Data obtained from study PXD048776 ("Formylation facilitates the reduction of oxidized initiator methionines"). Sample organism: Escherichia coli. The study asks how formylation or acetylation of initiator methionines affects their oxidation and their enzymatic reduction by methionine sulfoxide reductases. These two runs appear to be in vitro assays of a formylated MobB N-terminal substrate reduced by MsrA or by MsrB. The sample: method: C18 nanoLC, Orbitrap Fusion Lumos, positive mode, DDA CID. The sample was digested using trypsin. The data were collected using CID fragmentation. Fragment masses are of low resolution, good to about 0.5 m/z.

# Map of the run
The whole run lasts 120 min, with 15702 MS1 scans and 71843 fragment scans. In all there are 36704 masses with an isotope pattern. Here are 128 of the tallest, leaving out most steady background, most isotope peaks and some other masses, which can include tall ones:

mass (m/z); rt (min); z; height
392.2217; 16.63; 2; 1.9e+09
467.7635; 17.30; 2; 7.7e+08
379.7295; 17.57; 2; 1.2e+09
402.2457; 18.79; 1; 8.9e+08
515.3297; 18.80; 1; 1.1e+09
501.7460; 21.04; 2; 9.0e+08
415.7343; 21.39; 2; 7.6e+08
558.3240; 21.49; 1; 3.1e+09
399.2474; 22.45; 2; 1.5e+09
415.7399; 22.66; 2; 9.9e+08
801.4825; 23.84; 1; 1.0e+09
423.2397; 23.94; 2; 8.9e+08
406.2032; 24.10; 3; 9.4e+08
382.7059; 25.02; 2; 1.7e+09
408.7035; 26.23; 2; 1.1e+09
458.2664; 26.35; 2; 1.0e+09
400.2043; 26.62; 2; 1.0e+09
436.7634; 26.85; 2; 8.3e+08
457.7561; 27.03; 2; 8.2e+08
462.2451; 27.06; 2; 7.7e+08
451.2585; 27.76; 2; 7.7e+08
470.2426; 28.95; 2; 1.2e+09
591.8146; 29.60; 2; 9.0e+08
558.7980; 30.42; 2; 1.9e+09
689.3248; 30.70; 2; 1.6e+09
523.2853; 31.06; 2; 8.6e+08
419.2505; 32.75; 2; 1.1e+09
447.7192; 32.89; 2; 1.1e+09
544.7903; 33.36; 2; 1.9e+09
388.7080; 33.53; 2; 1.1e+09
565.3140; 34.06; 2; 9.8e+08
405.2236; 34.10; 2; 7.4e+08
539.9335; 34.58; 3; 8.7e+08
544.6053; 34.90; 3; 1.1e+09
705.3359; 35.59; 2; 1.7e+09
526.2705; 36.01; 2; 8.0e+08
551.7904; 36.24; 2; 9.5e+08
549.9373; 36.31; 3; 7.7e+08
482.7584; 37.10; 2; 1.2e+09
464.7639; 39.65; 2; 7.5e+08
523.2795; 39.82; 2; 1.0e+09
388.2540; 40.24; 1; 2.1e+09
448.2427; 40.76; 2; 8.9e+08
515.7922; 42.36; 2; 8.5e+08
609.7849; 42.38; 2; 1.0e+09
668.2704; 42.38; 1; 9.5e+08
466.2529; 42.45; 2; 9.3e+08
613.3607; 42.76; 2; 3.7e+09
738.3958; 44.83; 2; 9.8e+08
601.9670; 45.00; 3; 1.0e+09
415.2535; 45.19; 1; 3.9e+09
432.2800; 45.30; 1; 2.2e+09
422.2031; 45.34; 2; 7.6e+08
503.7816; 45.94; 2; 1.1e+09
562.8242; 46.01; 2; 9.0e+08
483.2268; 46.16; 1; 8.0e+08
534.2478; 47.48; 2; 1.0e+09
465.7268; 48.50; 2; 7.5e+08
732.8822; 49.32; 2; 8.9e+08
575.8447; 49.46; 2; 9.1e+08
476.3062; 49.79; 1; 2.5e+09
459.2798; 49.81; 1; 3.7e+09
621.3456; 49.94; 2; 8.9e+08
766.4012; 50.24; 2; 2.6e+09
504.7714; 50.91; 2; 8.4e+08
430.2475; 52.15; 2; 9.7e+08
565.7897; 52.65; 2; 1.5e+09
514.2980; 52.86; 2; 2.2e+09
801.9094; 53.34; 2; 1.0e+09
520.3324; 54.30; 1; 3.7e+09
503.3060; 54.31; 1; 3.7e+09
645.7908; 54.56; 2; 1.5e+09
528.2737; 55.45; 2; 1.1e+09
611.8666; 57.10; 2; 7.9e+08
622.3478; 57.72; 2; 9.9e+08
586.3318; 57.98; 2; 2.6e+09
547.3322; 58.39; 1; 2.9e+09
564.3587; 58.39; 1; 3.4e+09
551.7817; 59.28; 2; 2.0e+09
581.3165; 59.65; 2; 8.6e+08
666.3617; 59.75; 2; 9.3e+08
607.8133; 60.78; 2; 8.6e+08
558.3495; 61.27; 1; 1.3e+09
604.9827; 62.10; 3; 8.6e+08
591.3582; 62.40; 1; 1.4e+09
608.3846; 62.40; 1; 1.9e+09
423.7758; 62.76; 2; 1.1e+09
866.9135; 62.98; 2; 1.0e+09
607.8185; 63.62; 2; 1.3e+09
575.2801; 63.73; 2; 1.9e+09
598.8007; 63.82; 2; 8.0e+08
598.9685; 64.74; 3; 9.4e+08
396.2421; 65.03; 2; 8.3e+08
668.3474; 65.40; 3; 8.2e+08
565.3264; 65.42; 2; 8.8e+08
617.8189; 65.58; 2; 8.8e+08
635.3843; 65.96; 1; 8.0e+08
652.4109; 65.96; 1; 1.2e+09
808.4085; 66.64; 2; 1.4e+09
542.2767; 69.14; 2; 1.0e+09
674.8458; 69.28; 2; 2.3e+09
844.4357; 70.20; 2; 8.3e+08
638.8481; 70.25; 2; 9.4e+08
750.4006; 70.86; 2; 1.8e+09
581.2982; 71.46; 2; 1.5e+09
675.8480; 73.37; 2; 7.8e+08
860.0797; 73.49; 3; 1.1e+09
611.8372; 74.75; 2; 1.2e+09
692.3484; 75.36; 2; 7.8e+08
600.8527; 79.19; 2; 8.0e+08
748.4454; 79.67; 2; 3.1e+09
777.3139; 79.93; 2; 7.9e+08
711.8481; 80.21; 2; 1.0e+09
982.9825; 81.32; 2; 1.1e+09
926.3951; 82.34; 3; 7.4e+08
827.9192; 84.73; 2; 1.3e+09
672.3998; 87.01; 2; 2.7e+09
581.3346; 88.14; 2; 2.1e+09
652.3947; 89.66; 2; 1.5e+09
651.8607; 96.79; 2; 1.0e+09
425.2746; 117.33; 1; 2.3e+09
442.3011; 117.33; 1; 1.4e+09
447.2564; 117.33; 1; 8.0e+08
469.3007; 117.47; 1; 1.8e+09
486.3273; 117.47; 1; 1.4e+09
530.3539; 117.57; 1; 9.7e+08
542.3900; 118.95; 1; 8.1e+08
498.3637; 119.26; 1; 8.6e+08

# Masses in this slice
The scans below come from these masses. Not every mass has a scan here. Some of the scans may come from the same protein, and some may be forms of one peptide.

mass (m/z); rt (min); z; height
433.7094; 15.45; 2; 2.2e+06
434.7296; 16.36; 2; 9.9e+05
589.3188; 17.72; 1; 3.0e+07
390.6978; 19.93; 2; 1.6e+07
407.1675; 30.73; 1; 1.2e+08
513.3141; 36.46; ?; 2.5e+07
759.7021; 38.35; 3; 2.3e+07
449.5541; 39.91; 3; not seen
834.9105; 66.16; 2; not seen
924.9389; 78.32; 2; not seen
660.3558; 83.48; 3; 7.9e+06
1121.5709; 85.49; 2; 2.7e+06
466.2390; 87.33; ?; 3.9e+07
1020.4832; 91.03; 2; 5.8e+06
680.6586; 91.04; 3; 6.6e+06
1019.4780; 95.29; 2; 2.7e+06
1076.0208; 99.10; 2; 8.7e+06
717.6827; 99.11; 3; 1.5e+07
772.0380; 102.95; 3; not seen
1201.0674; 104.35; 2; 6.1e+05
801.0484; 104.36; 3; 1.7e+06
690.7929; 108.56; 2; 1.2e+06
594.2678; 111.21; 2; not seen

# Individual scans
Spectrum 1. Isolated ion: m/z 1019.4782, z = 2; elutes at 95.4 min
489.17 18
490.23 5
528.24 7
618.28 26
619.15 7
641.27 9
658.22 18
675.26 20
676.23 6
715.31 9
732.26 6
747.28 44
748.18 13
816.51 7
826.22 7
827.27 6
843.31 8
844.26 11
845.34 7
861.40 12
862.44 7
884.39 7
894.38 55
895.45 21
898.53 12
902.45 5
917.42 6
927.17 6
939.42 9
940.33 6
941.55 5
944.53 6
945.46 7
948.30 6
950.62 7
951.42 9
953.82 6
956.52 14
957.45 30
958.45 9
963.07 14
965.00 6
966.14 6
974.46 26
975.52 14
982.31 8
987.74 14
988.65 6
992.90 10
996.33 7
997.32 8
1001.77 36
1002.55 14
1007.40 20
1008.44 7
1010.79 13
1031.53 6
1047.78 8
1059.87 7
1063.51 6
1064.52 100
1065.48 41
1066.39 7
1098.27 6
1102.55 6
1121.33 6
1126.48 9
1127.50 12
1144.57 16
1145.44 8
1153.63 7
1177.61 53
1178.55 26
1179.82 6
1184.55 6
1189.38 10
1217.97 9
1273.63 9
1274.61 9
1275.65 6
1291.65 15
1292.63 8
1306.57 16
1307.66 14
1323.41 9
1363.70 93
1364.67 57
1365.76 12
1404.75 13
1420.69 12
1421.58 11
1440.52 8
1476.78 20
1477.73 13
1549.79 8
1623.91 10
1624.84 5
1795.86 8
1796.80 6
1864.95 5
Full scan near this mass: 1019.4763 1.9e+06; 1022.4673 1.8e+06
Peak labels: 489.17 is y4, 618.28 is y5 +E, 747.28 is y6 +E, 894.38 is y7 +F, 1007.40 is y8 +L, 1064.52 is y9 +G, 1177.61 is y10 +L, 1306.57 is y11 +E, 1363.70 is y12 +G, 1476.78 is y13 +I, 1623.91 is y14 +F, 1795.86 is y16 +GD, 898.53 is y16(2+), 675.26 is b6, 732.26 is b7 +G, 861.40 is b8 +E, 974.46 is b9 +L, 1031.53 is b10 +G, 1144.57 is b11 +L, 1291.65 is b12 +F, 1420.69 is b13 +E, 1549.79 is b14 +E, 658.22 is b6-17, 715.31 is b7-17, 843.31 is b8-18, 844.26 is b8-17, 956.52 is b9-18, 957.45 is b9-17, 1126.48 is b11-18, 1127.50 is b11-17, 1273.63 is b12-18, 1274.61 is b12-17, 1010.79 is parent-18(2+), 490.23 is y4 13C, 619.15 is y5 13C, 676.23 is b6 13C, 748.18 is y6 13C, 845.34 is b8-17 13C, 862.44 is b8 13C, 895.45 is y7 13C, 958.45 is b9-17 13C, 975.52 is b9 13C, 1008.44 is y8 13C, 1065.48 is y9 13C, 1145.44 is b11 13C, 1178.55 is y10 13C, 1275.65 is b12-17 13C, 1292.63 is b12 13C, 1307.66 is y11 13C, 1364.67 is y12 13C, 1421.58 is b13 13C, 1477.73 is y13 13C, 1624.84 is y14 13C, 1796.80 is y16 13C
Suggested sequence: NQGDFIGELGLFEEGQER (very strong, 99%)
Source protein: cAMP-activated global transcriptional regulator CRP (crp, P0ACK0)

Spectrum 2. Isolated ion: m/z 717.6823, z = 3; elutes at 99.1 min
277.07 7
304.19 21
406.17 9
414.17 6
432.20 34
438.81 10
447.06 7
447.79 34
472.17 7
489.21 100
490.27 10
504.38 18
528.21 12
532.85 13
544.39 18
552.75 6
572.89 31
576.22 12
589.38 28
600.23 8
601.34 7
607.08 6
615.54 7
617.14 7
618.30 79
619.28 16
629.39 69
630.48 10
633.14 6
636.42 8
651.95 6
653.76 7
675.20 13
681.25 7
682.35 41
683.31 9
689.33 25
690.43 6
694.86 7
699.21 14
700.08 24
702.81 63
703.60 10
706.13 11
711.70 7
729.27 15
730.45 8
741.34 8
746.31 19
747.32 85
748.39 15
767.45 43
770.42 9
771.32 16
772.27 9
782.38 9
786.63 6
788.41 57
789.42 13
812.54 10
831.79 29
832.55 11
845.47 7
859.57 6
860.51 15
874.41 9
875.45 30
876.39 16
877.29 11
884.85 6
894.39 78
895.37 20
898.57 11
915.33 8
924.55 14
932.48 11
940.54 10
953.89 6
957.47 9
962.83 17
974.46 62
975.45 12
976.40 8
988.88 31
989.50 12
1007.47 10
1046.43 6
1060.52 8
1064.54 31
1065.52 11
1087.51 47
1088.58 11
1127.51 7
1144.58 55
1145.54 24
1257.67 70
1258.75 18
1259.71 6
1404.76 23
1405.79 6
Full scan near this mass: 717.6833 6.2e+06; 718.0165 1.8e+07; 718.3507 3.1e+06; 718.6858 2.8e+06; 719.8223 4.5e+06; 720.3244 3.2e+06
Against scan 1, the neutral mass is about 113.08 Da heavier. Recurring here: that scan's y4, y5, y6, y7, y8, y9 and y16(2+). Shifted by that mass: that scan's b6 to 788.41 (b7 here), b7 to 845.47 (b8 here), b8 to 974.46 (b9 here), b9 to 1087.51 (b10 here), b10 to 1144.58 (b11 here).
Peak labels: 304.19 is y2 +ER, 432.20 is y3 +Q, 489.21 is y4 +G, 618.30 is y5 +E, 747.32 is y6 +E, 894.39 is y7 +F, 447.79 is y7(2+), 1007.47 is y8 +L, 504.38 is y8(2+), 1064.54 is y9 +G, 532.85 is y9(2+), 589.38 is y10(2+) +L, 653.76 is y11(2+) +E, 682.35 is y12(2+) +G, 812.54 is y14(2+) +FI, 898.57 is y16(2+) +GD, 528.21 is b5, 675.20 is b6 +F, 788.41 is b7 +I, 845.47 is b8 +G, 974.46 is b9 +E, 1087.51 is b10 +L, 544.39 is b10(2+), 1144.58 is b11 +G, 572.89 is b11(2+), 1257.67 is b12 +L, 629.39 is b12(2+), 1404.76 is b13 +F, 702.81 is b13(2+), 767.45 is b14(2+) +E, 831.79 is b15(2+) +E, 860.51 is b16(2+) +G, 924.55 is b17(2+) +Q, 988.88 is b18(2+) +E, 414.17 is y3-18, 472.17 is y4-17, 600.23 is y5-18, 770.42 is b7-18, 957.47 is b9-17, 1127.51 is b11-17, 711.70 is parent-18(3+), 490.27 is y4 13C, 619.28 is y5 13C, 748.39 is y6 13C, 789.42 is b7 13C, 895.37 is y7 13C, 975.45 is b9 13C, 1065.52 is y9 13C, 1088.58 is b10 13C, 1145.54 is b11 13C, 1258.75 is b12 13C, 1405.79 is b13 13C
Suggested sequence: LNQGDFIGELGLFEEGQER (very strong, 99%)
Source protein: cAMP-activated global transcriptional regulator CRP (crp, P0ACK0)

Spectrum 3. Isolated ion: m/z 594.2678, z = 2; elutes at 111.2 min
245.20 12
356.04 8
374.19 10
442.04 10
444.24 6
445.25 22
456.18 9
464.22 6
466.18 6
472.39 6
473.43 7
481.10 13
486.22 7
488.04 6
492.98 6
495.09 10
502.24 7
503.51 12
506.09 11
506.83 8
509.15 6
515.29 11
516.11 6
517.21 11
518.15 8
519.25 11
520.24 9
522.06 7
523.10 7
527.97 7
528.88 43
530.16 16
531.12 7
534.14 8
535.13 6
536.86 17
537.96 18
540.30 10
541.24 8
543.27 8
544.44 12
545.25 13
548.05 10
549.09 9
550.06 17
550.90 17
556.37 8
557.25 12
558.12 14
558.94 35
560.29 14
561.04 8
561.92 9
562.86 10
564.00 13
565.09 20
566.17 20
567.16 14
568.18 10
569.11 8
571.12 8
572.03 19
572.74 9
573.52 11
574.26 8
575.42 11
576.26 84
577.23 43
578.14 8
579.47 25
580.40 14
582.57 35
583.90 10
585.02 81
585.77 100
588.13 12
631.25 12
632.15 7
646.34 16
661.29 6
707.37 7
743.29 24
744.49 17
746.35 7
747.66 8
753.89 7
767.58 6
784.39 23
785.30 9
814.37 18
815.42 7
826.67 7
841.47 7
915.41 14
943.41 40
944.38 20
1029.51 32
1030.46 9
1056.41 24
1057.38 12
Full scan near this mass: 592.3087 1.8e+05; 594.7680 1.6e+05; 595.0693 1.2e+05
Peak labels: 245.20 is y2 +LL, 374.19 is y3 +E, 445.25 is y4 +A, 707.37 is y6 +DF, 481.10 is b4, 743.29 is b6 +DF, 814.37 is b7 +A, 943.41 is b8 +E, 1056.41 is b9 +L, 574.26 is y5-18, 585.02 is parent-18(2+), 815.42 is b7 13C, 944.38 is b8 13C, 1057.38 is b9 13C
Suggested sequence: GFEM(ox)DFAELL (very strong, 99%)
Source protein: Glutamate decarboxylase beta (gadB, P69911) (or a close relative)

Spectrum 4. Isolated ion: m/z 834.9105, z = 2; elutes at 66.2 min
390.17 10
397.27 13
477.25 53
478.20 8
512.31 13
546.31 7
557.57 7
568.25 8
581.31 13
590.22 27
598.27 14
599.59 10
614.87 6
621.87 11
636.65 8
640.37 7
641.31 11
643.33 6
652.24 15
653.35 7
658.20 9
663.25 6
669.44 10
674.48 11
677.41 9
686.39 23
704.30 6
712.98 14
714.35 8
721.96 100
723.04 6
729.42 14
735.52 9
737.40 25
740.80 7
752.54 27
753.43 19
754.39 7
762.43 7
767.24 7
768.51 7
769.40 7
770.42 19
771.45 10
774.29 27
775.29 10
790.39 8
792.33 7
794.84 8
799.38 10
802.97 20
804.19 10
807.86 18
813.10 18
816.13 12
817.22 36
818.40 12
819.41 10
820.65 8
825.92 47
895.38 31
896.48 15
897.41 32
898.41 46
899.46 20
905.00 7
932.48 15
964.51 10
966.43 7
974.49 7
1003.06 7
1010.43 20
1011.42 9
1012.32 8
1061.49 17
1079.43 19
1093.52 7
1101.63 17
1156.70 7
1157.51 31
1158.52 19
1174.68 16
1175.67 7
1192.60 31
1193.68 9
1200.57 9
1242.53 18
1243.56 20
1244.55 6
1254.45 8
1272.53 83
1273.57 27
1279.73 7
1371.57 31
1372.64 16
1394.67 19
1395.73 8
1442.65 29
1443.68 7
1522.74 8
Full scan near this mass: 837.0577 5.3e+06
Peak labels: 390.17 is y3 +DQK, 477.25 is y4 +S, 590.22 is y5 +L, 737.40 is y6 +F, 895.38 is y8 +GT, 1010.43 is y9 +D, 1157.51 is y10 +M(ox), 1272.53 is y11 +D, 1371.57 is y12 +V, 686.39 is y12(2+), 1442.65 is y13 +A, 721.96 is y13(2+), 397.27 is b4, 512.31 is b5 +D, 774.29 is b7 +M(ox)D, 932.48 is b9 +GT, 1079.43 is b10 +F, 1192.60 is b11 +L, 1279.73 is b12 +S, 1394.67 is b13 +D, 1522.74 is b14 +Q, 1254.45 is y11-18, 769.40 is y14-18(2+), 641.31 is b6-18, 1061.49 is b10-18, 825.92 is parent-18(2+), 478.20 is y4 13C, 775.29 is b7 13C, 896.48 is y8 13C, 1011.42 is y9 13C, 1158.52 is y10 13C, 1193.68 is b11 13C, 1273.57 is y11 13C, 1372.64 is y12 13C, 1395.73 is b13 13C, 1443.68 is y13 13C
Suggested sequence: LIAVDM(ox)DGTFLSDQK (very strong, 99%)
Source protein: 5-amino-6-(5-phospho-D-ribitylamino)uracil phosphatase YbjI (ybjI, P75809)

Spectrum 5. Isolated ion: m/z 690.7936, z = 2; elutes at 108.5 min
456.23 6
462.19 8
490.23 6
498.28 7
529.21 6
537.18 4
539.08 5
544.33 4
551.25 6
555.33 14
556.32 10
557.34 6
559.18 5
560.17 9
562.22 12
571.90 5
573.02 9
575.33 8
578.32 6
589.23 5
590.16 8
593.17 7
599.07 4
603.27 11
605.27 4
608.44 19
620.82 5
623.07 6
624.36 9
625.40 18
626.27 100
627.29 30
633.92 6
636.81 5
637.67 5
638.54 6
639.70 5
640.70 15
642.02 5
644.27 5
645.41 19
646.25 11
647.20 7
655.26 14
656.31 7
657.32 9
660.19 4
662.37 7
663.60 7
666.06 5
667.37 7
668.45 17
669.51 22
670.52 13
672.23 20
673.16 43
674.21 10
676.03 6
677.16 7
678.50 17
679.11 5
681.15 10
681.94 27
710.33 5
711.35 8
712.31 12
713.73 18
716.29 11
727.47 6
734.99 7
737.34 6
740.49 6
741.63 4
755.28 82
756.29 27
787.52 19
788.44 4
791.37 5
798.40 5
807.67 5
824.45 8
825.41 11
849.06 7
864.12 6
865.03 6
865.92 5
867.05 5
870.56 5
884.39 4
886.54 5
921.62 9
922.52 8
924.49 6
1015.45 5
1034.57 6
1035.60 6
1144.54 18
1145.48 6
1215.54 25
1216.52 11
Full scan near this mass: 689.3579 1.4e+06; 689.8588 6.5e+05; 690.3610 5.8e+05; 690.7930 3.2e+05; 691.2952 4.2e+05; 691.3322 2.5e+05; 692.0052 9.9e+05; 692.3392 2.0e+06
Peak labels: 529.21 is y4, 755.28 is y6 +EP, 884.39 is y7 +E, 1015.45 is b7, 1144.54 is b8 +E, 1215.54 is b9 +A, 626.27 is y5 or b4, 681.94 is parent-18(2+), 756.29 is y6 13C, 1145.48 is b8 13C, 1216.52 is b9 13C
Suggested sequence: YWFEEPYEAF (very strong, 99%)
Source protein: Spermidine N(1)-acetyltransferase (speG, P0A952)

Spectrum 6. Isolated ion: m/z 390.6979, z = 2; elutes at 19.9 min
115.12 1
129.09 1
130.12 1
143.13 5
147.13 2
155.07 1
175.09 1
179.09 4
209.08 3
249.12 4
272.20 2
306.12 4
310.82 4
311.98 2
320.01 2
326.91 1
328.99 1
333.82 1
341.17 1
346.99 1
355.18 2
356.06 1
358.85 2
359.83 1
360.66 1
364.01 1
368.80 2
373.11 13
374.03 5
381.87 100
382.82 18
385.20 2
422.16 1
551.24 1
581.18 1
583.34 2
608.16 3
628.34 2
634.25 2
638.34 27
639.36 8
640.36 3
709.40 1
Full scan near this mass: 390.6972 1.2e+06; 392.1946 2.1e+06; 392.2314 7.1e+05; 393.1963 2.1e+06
Peak labels: 147.13 is y1 +K, 638.34 is y5, 355.18 is y6(2+) +A, 143.13 is b2 +AA, 310.82 is y5-18(2+), 381.87 is parent-18(2+), 639.36 is y5 13C
Suggested sequence: AASEFQK (very strong, 99%)
Source protein: CTP synthase (pyrG, P0A7E7)

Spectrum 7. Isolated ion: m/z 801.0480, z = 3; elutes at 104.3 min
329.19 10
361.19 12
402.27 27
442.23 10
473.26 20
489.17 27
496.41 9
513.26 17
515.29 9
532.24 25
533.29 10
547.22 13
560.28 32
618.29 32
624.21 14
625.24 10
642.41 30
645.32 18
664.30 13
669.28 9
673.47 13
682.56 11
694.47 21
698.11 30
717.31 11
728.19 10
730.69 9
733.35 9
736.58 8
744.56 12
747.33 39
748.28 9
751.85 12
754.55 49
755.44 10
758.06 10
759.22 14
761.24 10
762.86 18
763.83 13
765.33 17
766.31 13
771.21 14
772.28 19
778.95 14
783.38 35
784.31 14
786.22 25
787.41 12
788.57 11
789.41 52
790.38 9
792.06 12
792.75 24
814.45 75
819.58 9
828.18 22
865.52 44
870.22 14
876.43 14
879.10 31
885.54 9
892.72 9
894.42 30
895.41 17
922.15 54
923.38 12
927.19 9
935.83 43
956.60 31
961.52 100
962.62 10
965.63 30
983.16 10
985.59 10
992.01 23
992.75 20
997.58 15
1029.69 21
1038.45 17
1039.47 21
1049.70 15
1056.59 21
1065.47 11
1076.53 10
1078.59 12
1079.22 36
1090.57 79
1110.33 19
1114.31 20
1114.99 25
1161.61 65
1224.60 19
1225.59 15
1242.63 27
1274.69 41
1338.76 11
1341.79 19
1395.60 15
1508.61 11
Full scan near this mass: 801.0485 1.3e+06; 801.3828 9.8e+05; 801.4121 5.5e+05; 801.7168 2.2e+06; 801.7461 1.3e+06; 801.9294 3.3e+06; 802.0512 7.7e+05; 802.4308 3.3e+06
Against scan 2, the neutral mass is about 250.10 Da heavier. Shared peaks include that scan's y4, y5, y6, y7 and y12(2+). Shifted by that mass, divided by the ion's charge: scan 2's b7 to 1038.45 (b9 here), b9 to 1224.60 (b11 here), b10(2+) to 669.28 (b12(2+) here), b11(2+) to 698.11 (b13(2+) here), b12(2+) to 754.55 (b14(2+) here).
Peak labels: 489.17 is y4, 618.29 is y5 +E, 747.33 is y6 +E, 894.42 is y7 +F, 682.56 is y12(2+), 870.22 is y15(2+) +DFI, 1038.45 is b9, 1224.60 is b11 +GE, 669.28 is b12(2+) +L, 698.11 is b13(2+) +G, 754.55 is b14(2+) +L, 828.18 is b15(2+) +F, 892.72 is b16(2+) +E, 985.59 is b18(2+) +EG, 1049.70 is b19(2+) +Q, 1114.31 is b20(2+) +E, 876.43 is y7-18, 748.28 is y6 13C, 895.41 is y7 13C, 1225.59 is b11 13C
Suggested sequence: SYLNQGDFIGELGLFEEGQER (strong, 90%)
Source protein: cAMP-activated global transcriptional regulator CRP (crp, P0ACK0)

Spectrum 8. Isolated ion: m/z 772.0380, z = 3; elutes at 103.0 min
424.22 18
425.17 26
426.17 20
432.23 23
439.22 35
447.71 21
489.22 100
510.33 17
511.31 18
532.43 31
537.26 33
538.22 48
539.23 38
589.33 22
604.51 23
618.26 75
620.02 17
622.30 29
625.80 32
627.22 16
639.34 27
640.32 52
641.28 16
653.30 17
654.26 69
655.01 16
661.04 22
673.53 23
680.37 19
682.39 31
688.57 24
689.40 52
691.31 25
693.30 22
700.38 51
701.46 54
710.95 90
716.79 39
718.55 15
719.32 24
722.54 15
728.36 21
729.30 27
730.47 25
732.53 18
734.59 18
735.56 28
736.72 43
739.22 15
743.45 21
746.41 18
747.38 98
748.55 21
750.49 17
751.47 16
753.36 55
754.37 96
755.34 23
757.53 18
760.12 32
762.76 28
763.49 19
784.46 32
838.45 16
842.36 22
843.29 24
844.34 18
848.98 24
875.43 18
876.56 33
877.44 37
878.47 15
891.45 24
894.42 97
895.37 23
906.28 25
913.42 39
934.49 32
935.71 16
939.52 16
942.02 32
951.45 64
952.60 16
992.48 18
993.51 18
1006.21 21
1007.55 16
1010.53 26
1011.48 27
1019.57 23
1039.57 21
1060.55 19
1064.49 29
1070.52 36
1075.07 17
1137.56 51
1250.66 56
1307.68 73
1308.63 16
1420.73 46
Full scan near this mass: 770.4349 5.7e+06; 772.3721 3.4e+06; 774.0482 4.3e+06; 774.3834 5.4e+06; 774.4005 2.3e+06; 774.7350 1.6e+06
Relative to scan 7, the neutral mass is about 87.03 Da lighter. Recurring here: scan 7's y4, y5, y6, y7 and y12(2+). Shifted by that mass, divided by the ion's charge: scan 7's b9 to 951.45 (b8 here), b11 to 1137.56 (b10 here), b12(2+) to 625.80 (b11(2+) here), b14(2+) to 710.95 (b13(2+) here), b15(2+) to 784.46 (b14(2+) here).
Peak labels: 432.23 is y3 +QER, 489.22 is y4 +G, 618.26 is y5 +E, 747.38 is y6 +E, 894.42 is y7 +F, 447.71 is y7(2+), 1007.55 is y8 +L, 1064.49 is y9 +G, 589.33 is y10(2+) +L, 682.39 is y12(2+) +GE, 739.22 is y13(2+) +I, 1019.57 is y18(2+), 691.31 is b6, 838.45 is b7 +F, 951.45 is b8 +I, 1137.56 is b10 +GE, 1250.66 is b11 +L, 625.80 is b11(2+), 1307.68 is b12 +G, 1420.73 is b13 +L, 710.95 is b13(2+), 784.46 is b14(2+) +F, 848.98 is b15(2+) +E, 913.42 is b16(2+) +E, 942.02 is b17(2+) +G, 1006.21 is b18(2+) +Q, 1070.52 is b19(2+) +E, 729.30 is y6-18, 934.49 is b8-17, 654.26 is b12(2+) or y11(2+), 748.55 is y6 13C, 895.37 is y7 13C, 952.60 is b8 13C, 1308.63 is b12 13C
Suggested sequence: YLNQGDFIGELGLFEEGQER (very strong, 99%)
Source protein: cAMP-activated global transcriptional regulator CRP (crp, P0ACK0)

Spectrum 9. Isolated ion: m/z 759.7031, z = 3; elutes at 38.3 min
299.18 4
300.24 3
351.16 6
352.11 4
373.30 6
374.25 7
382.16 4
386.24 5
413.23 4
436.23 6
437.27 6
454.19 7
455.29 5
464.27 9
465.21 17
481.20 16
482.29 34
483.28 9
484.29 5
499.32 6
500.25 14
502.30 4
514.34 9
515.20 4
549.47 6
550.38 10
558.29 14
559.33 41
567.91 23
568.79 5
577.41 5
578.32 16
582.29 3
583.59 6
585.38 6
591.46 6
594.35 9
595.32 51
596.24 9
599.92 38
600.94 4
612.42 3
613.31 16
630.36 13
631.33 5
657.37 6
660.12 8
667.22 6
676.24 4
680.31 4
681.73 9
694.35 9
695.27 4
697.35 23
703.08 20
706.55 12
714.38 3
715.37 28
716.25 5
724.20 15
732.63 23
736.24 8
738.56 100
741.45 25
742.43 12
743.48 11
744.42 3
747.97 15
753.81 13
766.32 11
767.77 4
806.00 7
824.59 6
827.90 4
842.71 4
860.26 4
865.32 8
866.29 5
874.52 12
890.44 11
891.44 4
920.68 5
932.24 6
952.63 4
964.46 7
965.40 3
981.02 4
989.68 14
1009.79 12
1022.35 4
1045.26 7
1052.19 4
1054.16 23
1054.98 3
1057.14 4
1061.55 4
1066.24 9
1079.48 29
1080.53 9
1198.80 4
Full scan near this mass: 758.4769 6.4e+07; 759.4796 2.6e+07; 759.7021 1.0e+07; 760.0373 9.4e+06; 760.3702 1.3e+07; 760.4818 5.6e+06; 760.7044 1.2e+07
Peak labels: 374.25 is y3 +NLK, 502.30 is y4 +Q, 559.33 is y5 +G, 630.36 is y6 +A, 890.44 is y8 +M(ox)L, 514.34 is y9(2+) +H, 599.92 is y11(2+) +GN, 657.37 is y12(2+) +D, 806.00 is y15(2+) +VVV, 874.52 is y16(2+) +H, 989.68 is y18(2+) +DD, 1054.16 is y19(2+) +E, 667.22 is b6, 766.32 is b7 +V, 865.32 is b8 +V, 964.46 is b9 +V, 1079.48 is b10 +D, 694.35 is b13(2+) +GNH, 952.63 is b18(2+), 1009.79 is b19(2+) +N, 1066.24 is b20(2+) +L, 613.31 is y6-17, 753.81 is parent-18(3+), 631.33 is y6 13C, 866.29 is b8 13C, 891.44 is y8 13C, 965.40 is b9 13C, 1080.53 is b10 13C
Suggested sequence: AVEDDHVVVDGNHM(ox)LAGQNLK (very strong, 99%)
Source protein: FKBP-type peptidyl-prolyl cis-trans isomerase SlyD (slyD, P0A9L1)

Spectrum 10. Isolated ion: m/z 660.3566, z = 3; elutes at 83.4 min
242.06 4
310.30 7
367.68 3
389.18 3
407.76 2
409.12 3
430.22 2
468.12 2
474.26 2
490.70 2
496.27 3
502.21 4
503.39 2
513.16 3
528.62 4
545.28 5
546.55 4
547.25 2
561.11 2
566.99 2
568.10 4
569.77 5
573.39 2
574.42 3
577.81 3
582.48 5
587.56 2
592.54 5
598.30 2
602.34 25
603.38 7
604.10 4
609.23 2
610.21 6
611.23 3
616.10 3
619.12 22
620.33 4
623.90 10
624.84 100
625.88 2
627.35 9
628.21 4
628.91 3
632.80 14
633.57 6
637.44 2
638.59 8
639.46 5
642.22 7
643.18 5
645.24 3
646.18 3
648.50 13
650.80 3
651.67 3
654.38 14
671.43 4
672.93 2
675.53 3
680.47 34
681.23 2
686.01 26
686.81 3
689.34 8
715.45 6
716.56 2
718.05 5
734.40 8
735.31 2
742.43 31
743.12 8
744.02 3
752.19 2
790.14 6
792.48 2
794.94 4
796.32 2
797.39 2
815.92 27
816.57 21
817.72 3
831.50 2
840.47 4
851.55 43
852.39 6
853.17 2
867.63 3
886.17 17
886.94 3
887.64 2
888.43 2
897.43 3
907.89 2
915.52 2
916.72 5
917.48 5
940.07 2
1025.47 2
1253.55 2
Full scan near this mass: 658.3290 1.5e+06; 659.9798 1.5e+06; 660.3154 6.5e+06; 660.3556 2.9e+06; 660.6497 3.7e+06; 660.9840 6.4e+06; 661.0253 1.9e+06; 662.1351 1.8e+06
Peak labels: 545.28 is y5, 602.34 is y6 +G, 715.45 is y7 +I, 816.57 is y8 +T, 887.64 is y9 +A, 790.14 is y16(2+), 840.47 is y17(2+) +T, 582.48 is b12(2+), 632.80 is b13(2+) +T, 718.05 is b15(2+) +IG, 867.63 is b18(2+) +ADI, 623.90 is b13-18(2+), 680.47 is b14-18(2+), 654.38 is parent-18(3+), 603.38 is y6 13C, 716.56 is y7 13C, 817.72 is y8 13C
Suggested sequence: ADLTGQANHLAATIGADIVK (very strong, 99%)
Source protein: Fructose-bisphosphate aldolase class 1 (fbaB, P0A991)

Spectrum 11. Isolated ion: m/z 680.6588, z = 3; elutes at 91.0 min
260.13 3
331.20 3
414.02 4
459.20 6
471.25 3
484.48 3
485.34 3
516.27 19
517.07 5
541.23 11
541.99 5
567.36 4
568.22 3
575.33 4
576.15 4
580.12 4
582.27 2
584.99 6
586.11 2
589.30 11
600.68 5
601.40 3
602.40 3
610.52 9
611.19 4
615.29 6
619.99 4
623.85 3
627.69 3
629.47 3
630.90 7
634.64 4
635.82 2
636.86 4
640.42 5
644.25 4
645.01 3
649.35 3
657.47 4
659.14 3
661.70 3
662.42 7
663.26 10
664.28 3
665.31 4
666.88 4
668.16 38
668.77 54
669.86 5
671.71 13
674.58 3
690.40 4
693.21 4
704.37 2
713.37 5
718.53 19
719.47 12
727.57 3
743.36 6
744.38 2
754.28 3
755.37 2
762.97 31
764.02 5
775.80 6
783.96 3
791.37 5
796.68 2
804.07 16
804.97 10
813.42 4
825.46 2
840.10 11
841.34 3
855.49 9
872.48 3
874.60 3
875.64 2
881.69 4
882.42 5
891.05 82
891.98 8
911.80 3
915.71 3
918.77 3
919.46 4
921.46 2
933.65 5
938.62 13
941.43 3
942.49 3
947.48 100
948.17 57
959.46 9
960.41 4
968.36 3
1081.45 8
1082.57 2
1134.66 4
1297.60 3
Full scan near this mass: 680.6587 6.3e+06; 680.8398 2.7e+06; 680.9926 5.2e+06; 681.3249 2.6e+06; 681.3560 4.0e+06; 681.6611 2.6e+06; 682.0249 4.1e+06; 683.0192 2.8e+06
Peak labels: 260.13 is y2 +LK, 331.20 is y3 +A, 459.20 is y4 +Q, 516.27 is y5 +G, 615.29 is y6 +V, 743.36 is y7 +Q, 872.48 is y8 +E, 959.46 is y9 +S, 580.12 is b5, 693.21 is b6 +L, 840.10 is b7 +M(ox), 968.36 is b8 +Q, 1081.45 is b9 +L, 541.23 is b9(2+), 1297.60 is b11 +SE, 762.97 is b13(2+) +QV, 891.05 is b16(2+) +GQA, 855.49 is b15(2+) or y8-17, 938.62 is b17-18(2+) or y17-17(2+), 744.38 is y7 13C, 960.41 is y9 13C, 1082.57 is b9 13C
Suggested sequence: M(ox)TDSELM(ox)QLSEQVGQALK (strong, 90%)
Source protein: Nicotinamide-nucleotide amidohydrolase PncC (pncC, P0A6G3)

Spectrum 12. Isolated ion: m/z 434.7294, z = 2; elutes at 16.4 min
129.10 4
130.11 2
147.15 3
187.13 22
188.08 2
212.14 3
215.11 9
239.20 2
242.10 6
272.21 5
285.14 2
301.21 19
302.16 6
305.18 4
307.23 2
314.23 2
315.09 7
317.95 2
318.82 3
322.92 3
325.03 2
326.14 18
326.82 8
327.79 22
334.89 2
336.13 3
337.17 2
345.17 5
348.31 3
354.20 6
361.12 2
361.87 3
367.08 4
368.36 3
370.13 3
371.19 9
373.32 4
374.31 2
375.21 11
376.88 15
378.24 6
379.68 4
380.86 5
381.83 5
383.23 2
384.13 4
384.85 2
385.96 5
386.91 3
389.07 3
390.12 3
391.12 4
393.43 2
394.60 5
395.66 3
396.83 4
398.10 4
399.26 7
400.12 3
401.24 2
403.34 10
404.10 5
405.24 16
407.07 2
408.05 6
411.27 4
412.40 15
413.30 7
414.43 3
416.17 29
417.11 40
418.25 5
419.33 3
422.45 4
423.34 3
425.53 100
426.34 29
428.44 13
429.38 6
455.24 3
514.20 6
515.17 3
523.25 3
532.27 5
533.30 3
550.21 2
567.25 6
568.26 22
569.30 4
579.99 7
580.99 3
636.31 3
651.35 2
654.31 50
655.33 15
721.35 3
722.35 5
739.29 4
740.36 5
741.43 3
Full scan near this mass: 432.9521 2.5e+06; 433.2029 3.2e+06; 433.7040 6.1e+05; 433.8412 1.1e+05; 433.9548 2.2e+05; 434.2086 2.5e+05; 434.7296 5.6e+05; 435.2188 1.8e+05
Peak labels: 147.15 is y1 +K, 301.21 is y3 +PG, 567.25 is y5 +HE, 654.31 is y6 +S, 327.79 is y6(2+), 215.11 is b2 +TL, 568.26 is b5 +SHE, 722.35 is b7 +PG, 375.21 is y7-18(2+), 187.13 is a2 or y2-17, 425.53 is parent-18(2+), 569.30 is b5 13C, 655.33 is y6 13C
Suggested sequence: TLSHEPGK (strong, 95%)
Source protein: Transcriptional regulatory protein BaeR (baeR, P69228)

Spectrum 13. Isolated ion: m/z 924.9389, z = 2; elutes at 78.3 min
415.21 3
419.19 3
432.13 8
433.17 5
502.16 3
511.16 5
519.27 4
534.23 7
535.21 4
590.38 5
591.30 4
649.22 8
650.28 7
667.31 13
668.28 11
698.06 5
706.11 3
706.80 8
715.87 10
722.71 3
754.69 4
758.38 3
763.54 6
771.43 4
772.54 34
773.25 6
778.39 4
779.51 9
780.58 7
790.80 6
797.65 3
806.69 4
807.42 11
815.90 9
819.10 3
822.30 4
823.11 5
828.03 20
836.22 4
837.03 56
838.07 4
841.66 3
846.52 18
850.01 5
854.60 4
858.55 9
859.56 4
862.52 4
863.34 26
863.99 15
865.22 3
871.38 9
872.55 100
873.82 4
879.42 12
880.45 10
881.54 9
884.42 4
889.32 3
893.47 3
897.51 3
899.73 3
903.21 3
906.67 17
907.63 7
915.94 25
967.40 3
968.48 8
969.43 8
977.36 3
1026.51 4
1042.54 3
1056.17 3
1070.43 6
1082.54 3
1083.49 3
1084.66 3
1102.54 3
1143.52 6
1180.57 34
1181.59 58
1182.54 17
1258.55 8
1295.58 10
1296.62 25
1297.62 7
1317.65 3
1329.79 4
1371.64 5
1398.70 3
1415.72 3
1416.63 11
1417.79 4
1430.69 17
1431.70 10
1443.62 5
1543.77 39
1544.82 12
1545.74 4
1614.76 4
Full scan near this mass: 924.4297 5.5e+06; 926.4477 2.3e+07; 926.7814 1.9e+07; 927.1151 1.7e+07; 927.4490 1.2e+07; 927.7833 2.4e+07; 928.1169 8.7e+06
Peak labels: 419.19 is y4, 884.42 is y8, 1042.54 is y10 +GT, 1143.52 is y11 +T, 1258.55 is y12 +D, 1371.64 is y13 +L, 807.42 is b7, 1102.54 is b10 +GTH, 1317.65 is b12 +QS, 1430.69 is b13 +L, 715.87 is b13(2+), 1543.77 is b14 +I, 772.54 is b14(2+), 837.03 is b15(2+) +E, 872.55 is b16(2+) +A, 968.48 is y9-17, 846.52 is b8-18, 779.51 is y14(2+) or a7, 915.94 is parent-18(2+), 1431.70 is b13 13C, 1544.82 is b14 13C
Suggested sequence: GYAWLDTGTHQSLIEAS (very strong, 99%)
Source protein: Glucose-1-phosphate thymidylyltransferase 1 (rfbA, P37744)

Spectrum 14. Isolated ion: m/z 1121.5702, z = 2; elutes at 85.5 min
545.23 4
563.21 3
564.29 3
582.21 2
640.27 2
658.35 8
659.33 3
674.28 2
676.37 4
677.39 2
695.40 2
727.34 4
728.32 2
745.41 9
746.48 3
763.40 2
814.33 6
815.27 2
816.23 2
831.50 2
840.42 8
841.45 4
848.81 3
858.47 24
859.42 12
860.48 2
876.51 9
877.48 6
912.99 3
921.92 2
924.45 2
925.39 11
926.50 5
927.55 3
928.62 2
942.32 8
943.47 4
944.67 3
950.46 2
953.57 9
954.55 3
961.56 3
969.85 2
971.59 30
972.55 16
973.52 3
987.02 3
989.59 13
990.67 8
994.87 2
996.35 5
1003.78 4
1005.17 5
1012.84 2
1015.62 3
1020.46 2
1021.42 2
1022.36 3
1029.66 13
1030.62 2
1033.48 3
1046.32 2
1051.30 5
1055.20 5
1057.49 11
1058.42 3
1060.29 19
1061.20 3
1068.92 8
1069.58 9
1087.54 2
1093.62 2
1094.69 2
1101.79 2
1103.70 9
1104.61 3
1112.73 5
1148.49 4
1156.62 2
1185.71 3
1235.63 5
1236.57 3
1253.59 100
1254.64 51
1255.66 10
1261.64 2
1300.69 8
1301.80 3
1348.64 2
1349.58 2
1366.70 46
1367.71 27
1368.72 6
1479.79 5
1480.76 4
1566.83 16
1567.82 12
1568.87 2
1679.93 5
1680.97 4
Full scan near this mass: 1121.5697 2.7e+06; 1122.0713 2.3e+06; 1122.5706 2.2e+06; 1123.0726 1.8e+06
Peak labels: 814.33 is y9, 942.32 is y10 +Q, 1057.49 is y11 +D, 1253.59 is y13 +PV, 1366.70 is y14 +L, 1479.79 is y15 +I, 1566.83 is y16 +S, 1679.93 is y17 +L, 840.42 is y17(2+), 950.46 is y19(2+) +GY, 1029.66 is y21(2+) +GT, 563.21 is b6, 676.37 is b7 +L, 763.40 is b8 +S, 876.51 is b9 +I, 989.59 is b10 +L, 1185.71 is b12 +PV, 1300.69 is b13 +D, 924.45 is y10-18, 925.39 is y10-17, 1235.63 is y13-18, 1348.64 is y14-18, 545.23 is b6-18, 745.41 is b8-18, 858.47 is b9-18, 971.59 is b10-18, 961.56 is a10, 1112.73 is parent-18(2+), 677.39 is b7 13C, 746.48 is b8-18 13C, 815.27 is y9 13C, 859.42 is b9-18 13C, 877.48 is b9 13C, 926.50 is y10-17 13C, 943.47 is y10 13C, 972.55 is b10-18 13C, 990.67 is b10 13C, 1058.42 is y11 13C, 1254.64 is y13 13C, 1301.80 is b13 13C, 1367.71 is y14 13C, 1480.76 is y15 13C, 1680.97 is y17 13C
Suggested sequence: LAGTGYLSILPVDQGVEHSAGAS (very strong, 99%)
Source protein: Fructose-bisphosphate aldolase class 1 (fbaB, P0A991)

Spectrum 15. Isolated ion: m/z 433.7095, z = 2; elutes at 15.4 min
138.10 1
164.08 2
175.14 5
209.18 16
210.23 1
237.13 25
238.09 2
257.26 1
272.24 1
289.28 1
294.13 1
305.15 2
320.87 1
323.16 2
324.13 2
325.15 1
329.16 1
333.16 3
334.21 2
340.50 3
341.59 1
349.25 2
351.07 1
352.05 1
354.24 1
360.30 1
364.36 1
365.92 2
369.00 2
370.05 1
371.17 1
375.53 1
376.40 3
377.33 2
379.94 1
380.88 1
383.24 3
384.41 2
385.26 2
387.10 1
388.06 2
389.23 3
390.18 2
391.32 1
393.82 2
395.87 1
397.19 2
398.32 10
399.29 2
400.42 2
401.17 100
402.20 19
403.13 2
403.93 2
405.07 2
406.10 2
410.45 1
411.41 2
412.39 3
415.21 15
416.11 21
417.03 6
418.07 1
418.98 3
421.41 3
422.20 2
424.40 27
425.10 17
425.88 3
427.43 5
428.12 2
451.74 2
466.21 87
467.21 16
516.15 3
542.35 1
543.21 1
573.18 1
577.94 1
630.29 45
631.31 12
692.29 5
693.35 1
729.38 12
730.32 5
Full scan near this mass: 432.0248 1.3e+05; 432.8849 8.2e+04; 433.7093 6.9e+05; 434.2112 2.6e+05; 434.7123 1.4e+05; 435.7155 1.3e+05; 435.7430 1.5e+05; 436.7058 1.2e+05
Peak labels: 175.14 is y1 +R, 401.17 is y3 +PE, 516.15 is y4 +D, 630.29 is y5 +N, 729.38 is y6 +V, 237.13 is b2 +HV, 466.21 is b4 +ND, 692.29 is b6 +PE, 383.24 is y3-18, 333.16 is b3-18, 209.18 is a2, 402.20 is y3 13C, 467.21 is b4 13C, 631.31 is y5 13C, 693.35 is b6 13C, 730.32 is y6 13C
Suggested sequence: HVNDPER (very strong, 98%)
Source protein: Glucose-1-phosphate thymidylyltransferase 1 (rfbA, P37744)

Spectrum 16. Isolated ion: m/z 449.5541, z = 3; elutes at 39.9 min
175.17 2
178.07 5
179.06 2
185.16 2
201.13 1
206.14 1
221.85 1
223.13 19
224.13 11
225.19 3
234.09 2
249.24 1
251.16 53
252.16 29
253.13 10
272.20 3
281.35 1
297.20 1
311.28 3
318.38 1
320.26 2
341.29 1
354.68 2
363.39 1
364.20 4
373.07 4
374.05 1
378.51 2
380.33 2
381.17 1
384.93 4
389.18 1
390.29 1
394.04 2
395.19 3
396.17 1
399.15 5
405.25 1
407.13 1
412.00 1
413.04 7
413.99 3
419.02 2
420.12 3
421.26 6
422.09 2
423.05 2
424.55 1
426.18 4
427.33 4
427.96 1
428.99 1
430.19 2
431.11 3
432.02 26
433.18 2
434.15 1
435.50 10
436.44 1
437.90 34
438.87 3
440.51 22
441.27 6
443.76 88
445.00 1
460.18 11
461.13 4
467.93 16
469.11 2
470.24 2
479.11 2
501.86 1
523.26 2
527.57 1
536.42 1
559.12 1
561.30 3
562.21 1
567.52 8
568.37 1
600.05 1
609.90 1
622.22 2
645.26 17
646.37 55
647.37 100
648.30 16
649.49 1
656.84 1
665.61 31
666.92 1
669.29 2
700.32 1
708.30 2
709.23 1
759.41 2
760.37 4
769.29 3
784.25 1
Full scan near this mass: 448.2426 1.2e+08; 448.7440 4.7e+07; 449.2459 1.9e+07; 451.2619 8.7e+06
Peak labels: 272.20 is y2 +PR, 373.07 is y3 +T, 460.18 is y4 +S, 561.30 is y5 +T, 708.30 is y6 +F, 354.68 is y6(2+), 467.93 is y8(2+) +PE, 320.26 is b5(2+), 395.19 is b3-18, 435.50 is b7-18(2+), 443.76 is parent-18(3+), 374.05 is y3 13C, 461.13 is y4 13C, 562.21 is y5 13C
Suggested sequence: QFHPEFTSTPR (very strong, 99%)
Source protein: CTP synthase (pyrG, P0A7E7)

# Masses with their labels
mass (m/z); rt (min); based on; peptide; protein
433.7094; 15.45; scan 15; HVNDPER; rfbA
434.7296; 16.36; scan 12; TLSHEPGK; baeR
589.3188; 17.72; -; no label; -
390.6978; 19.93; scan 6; AASEFQK; pyrG
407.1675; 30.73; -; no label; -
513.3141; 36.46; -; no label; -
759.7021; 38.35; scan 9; AVEDDHVVVDGNHM(ox)LAGQNLK; slyD
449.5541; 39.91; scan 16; QFHPEFTSTPR; pyrG
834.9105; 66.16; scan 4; LIAVDM(ox)DGTFLSDQK; ybjI
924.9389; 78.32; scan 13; GYAWLDTGTHQSLIEAS; rfbA
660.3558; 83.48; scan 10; ADLTGQANHLAATIGADIVK; fbaB
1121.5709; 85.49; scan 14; LAGTGYLSILPVDQGVEHSAGAS; fbaB
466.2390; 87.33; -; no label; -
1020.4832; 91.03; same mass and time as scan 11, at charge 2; M(ox)TDSELM(ox)QLSEQVGQALK; pncC
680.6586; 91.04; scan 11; M(ox)TDSELM(ox)QLSEQVGQALK; pncC
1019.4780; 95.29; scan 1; NQGDFIGELGLFEEGQER; crp
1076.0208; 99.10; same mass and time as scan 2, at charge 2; LNQGDFIGELGLFEEGQER; crp
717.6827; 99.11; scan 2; LNQGDFIGELGLFEEGQER; crp
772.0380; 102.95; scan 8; YLNQGDFIGELGLFEEGQER; crp
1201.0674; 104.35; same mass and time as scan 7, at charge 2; SYLNQGDFIGELGLFEEGQER; crp
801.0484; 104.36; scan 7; SYLNQGDFIGELGLFEEGQER; crp
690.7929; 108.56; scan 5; YWFEEPYEAF; speG
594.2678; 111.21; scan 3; GFEM(ox)DFAELL; gadB (or a close relative)

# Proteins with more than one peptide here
- Scans 1, 2, 7 and 8: 4 peptides of cAMP-activated global transcriptional regulator CRP (crp, P0ACK0). These scans cover residues 63-83 of its 210 residues.
- Scans 6 and 16: 2 peptides of CTP synthase (pyrG, P0A7E7). These scans cover residues 513-523 and 535-541 of its 545 residues.
- Scans 10 and 14: 2 peptides of Fructose-bisphosphate aldolase class 1 (fbaB, P0A991). These scans cover residues 62-84 and 218-237 of its 350 residues.
- Scans 13 and 15: 2 peptides of Glucose-1-phosphate thymidylyltransferase 1 (rfbA, P37744). These scans cover residues 139-145 and 221-237 of its 293 residues.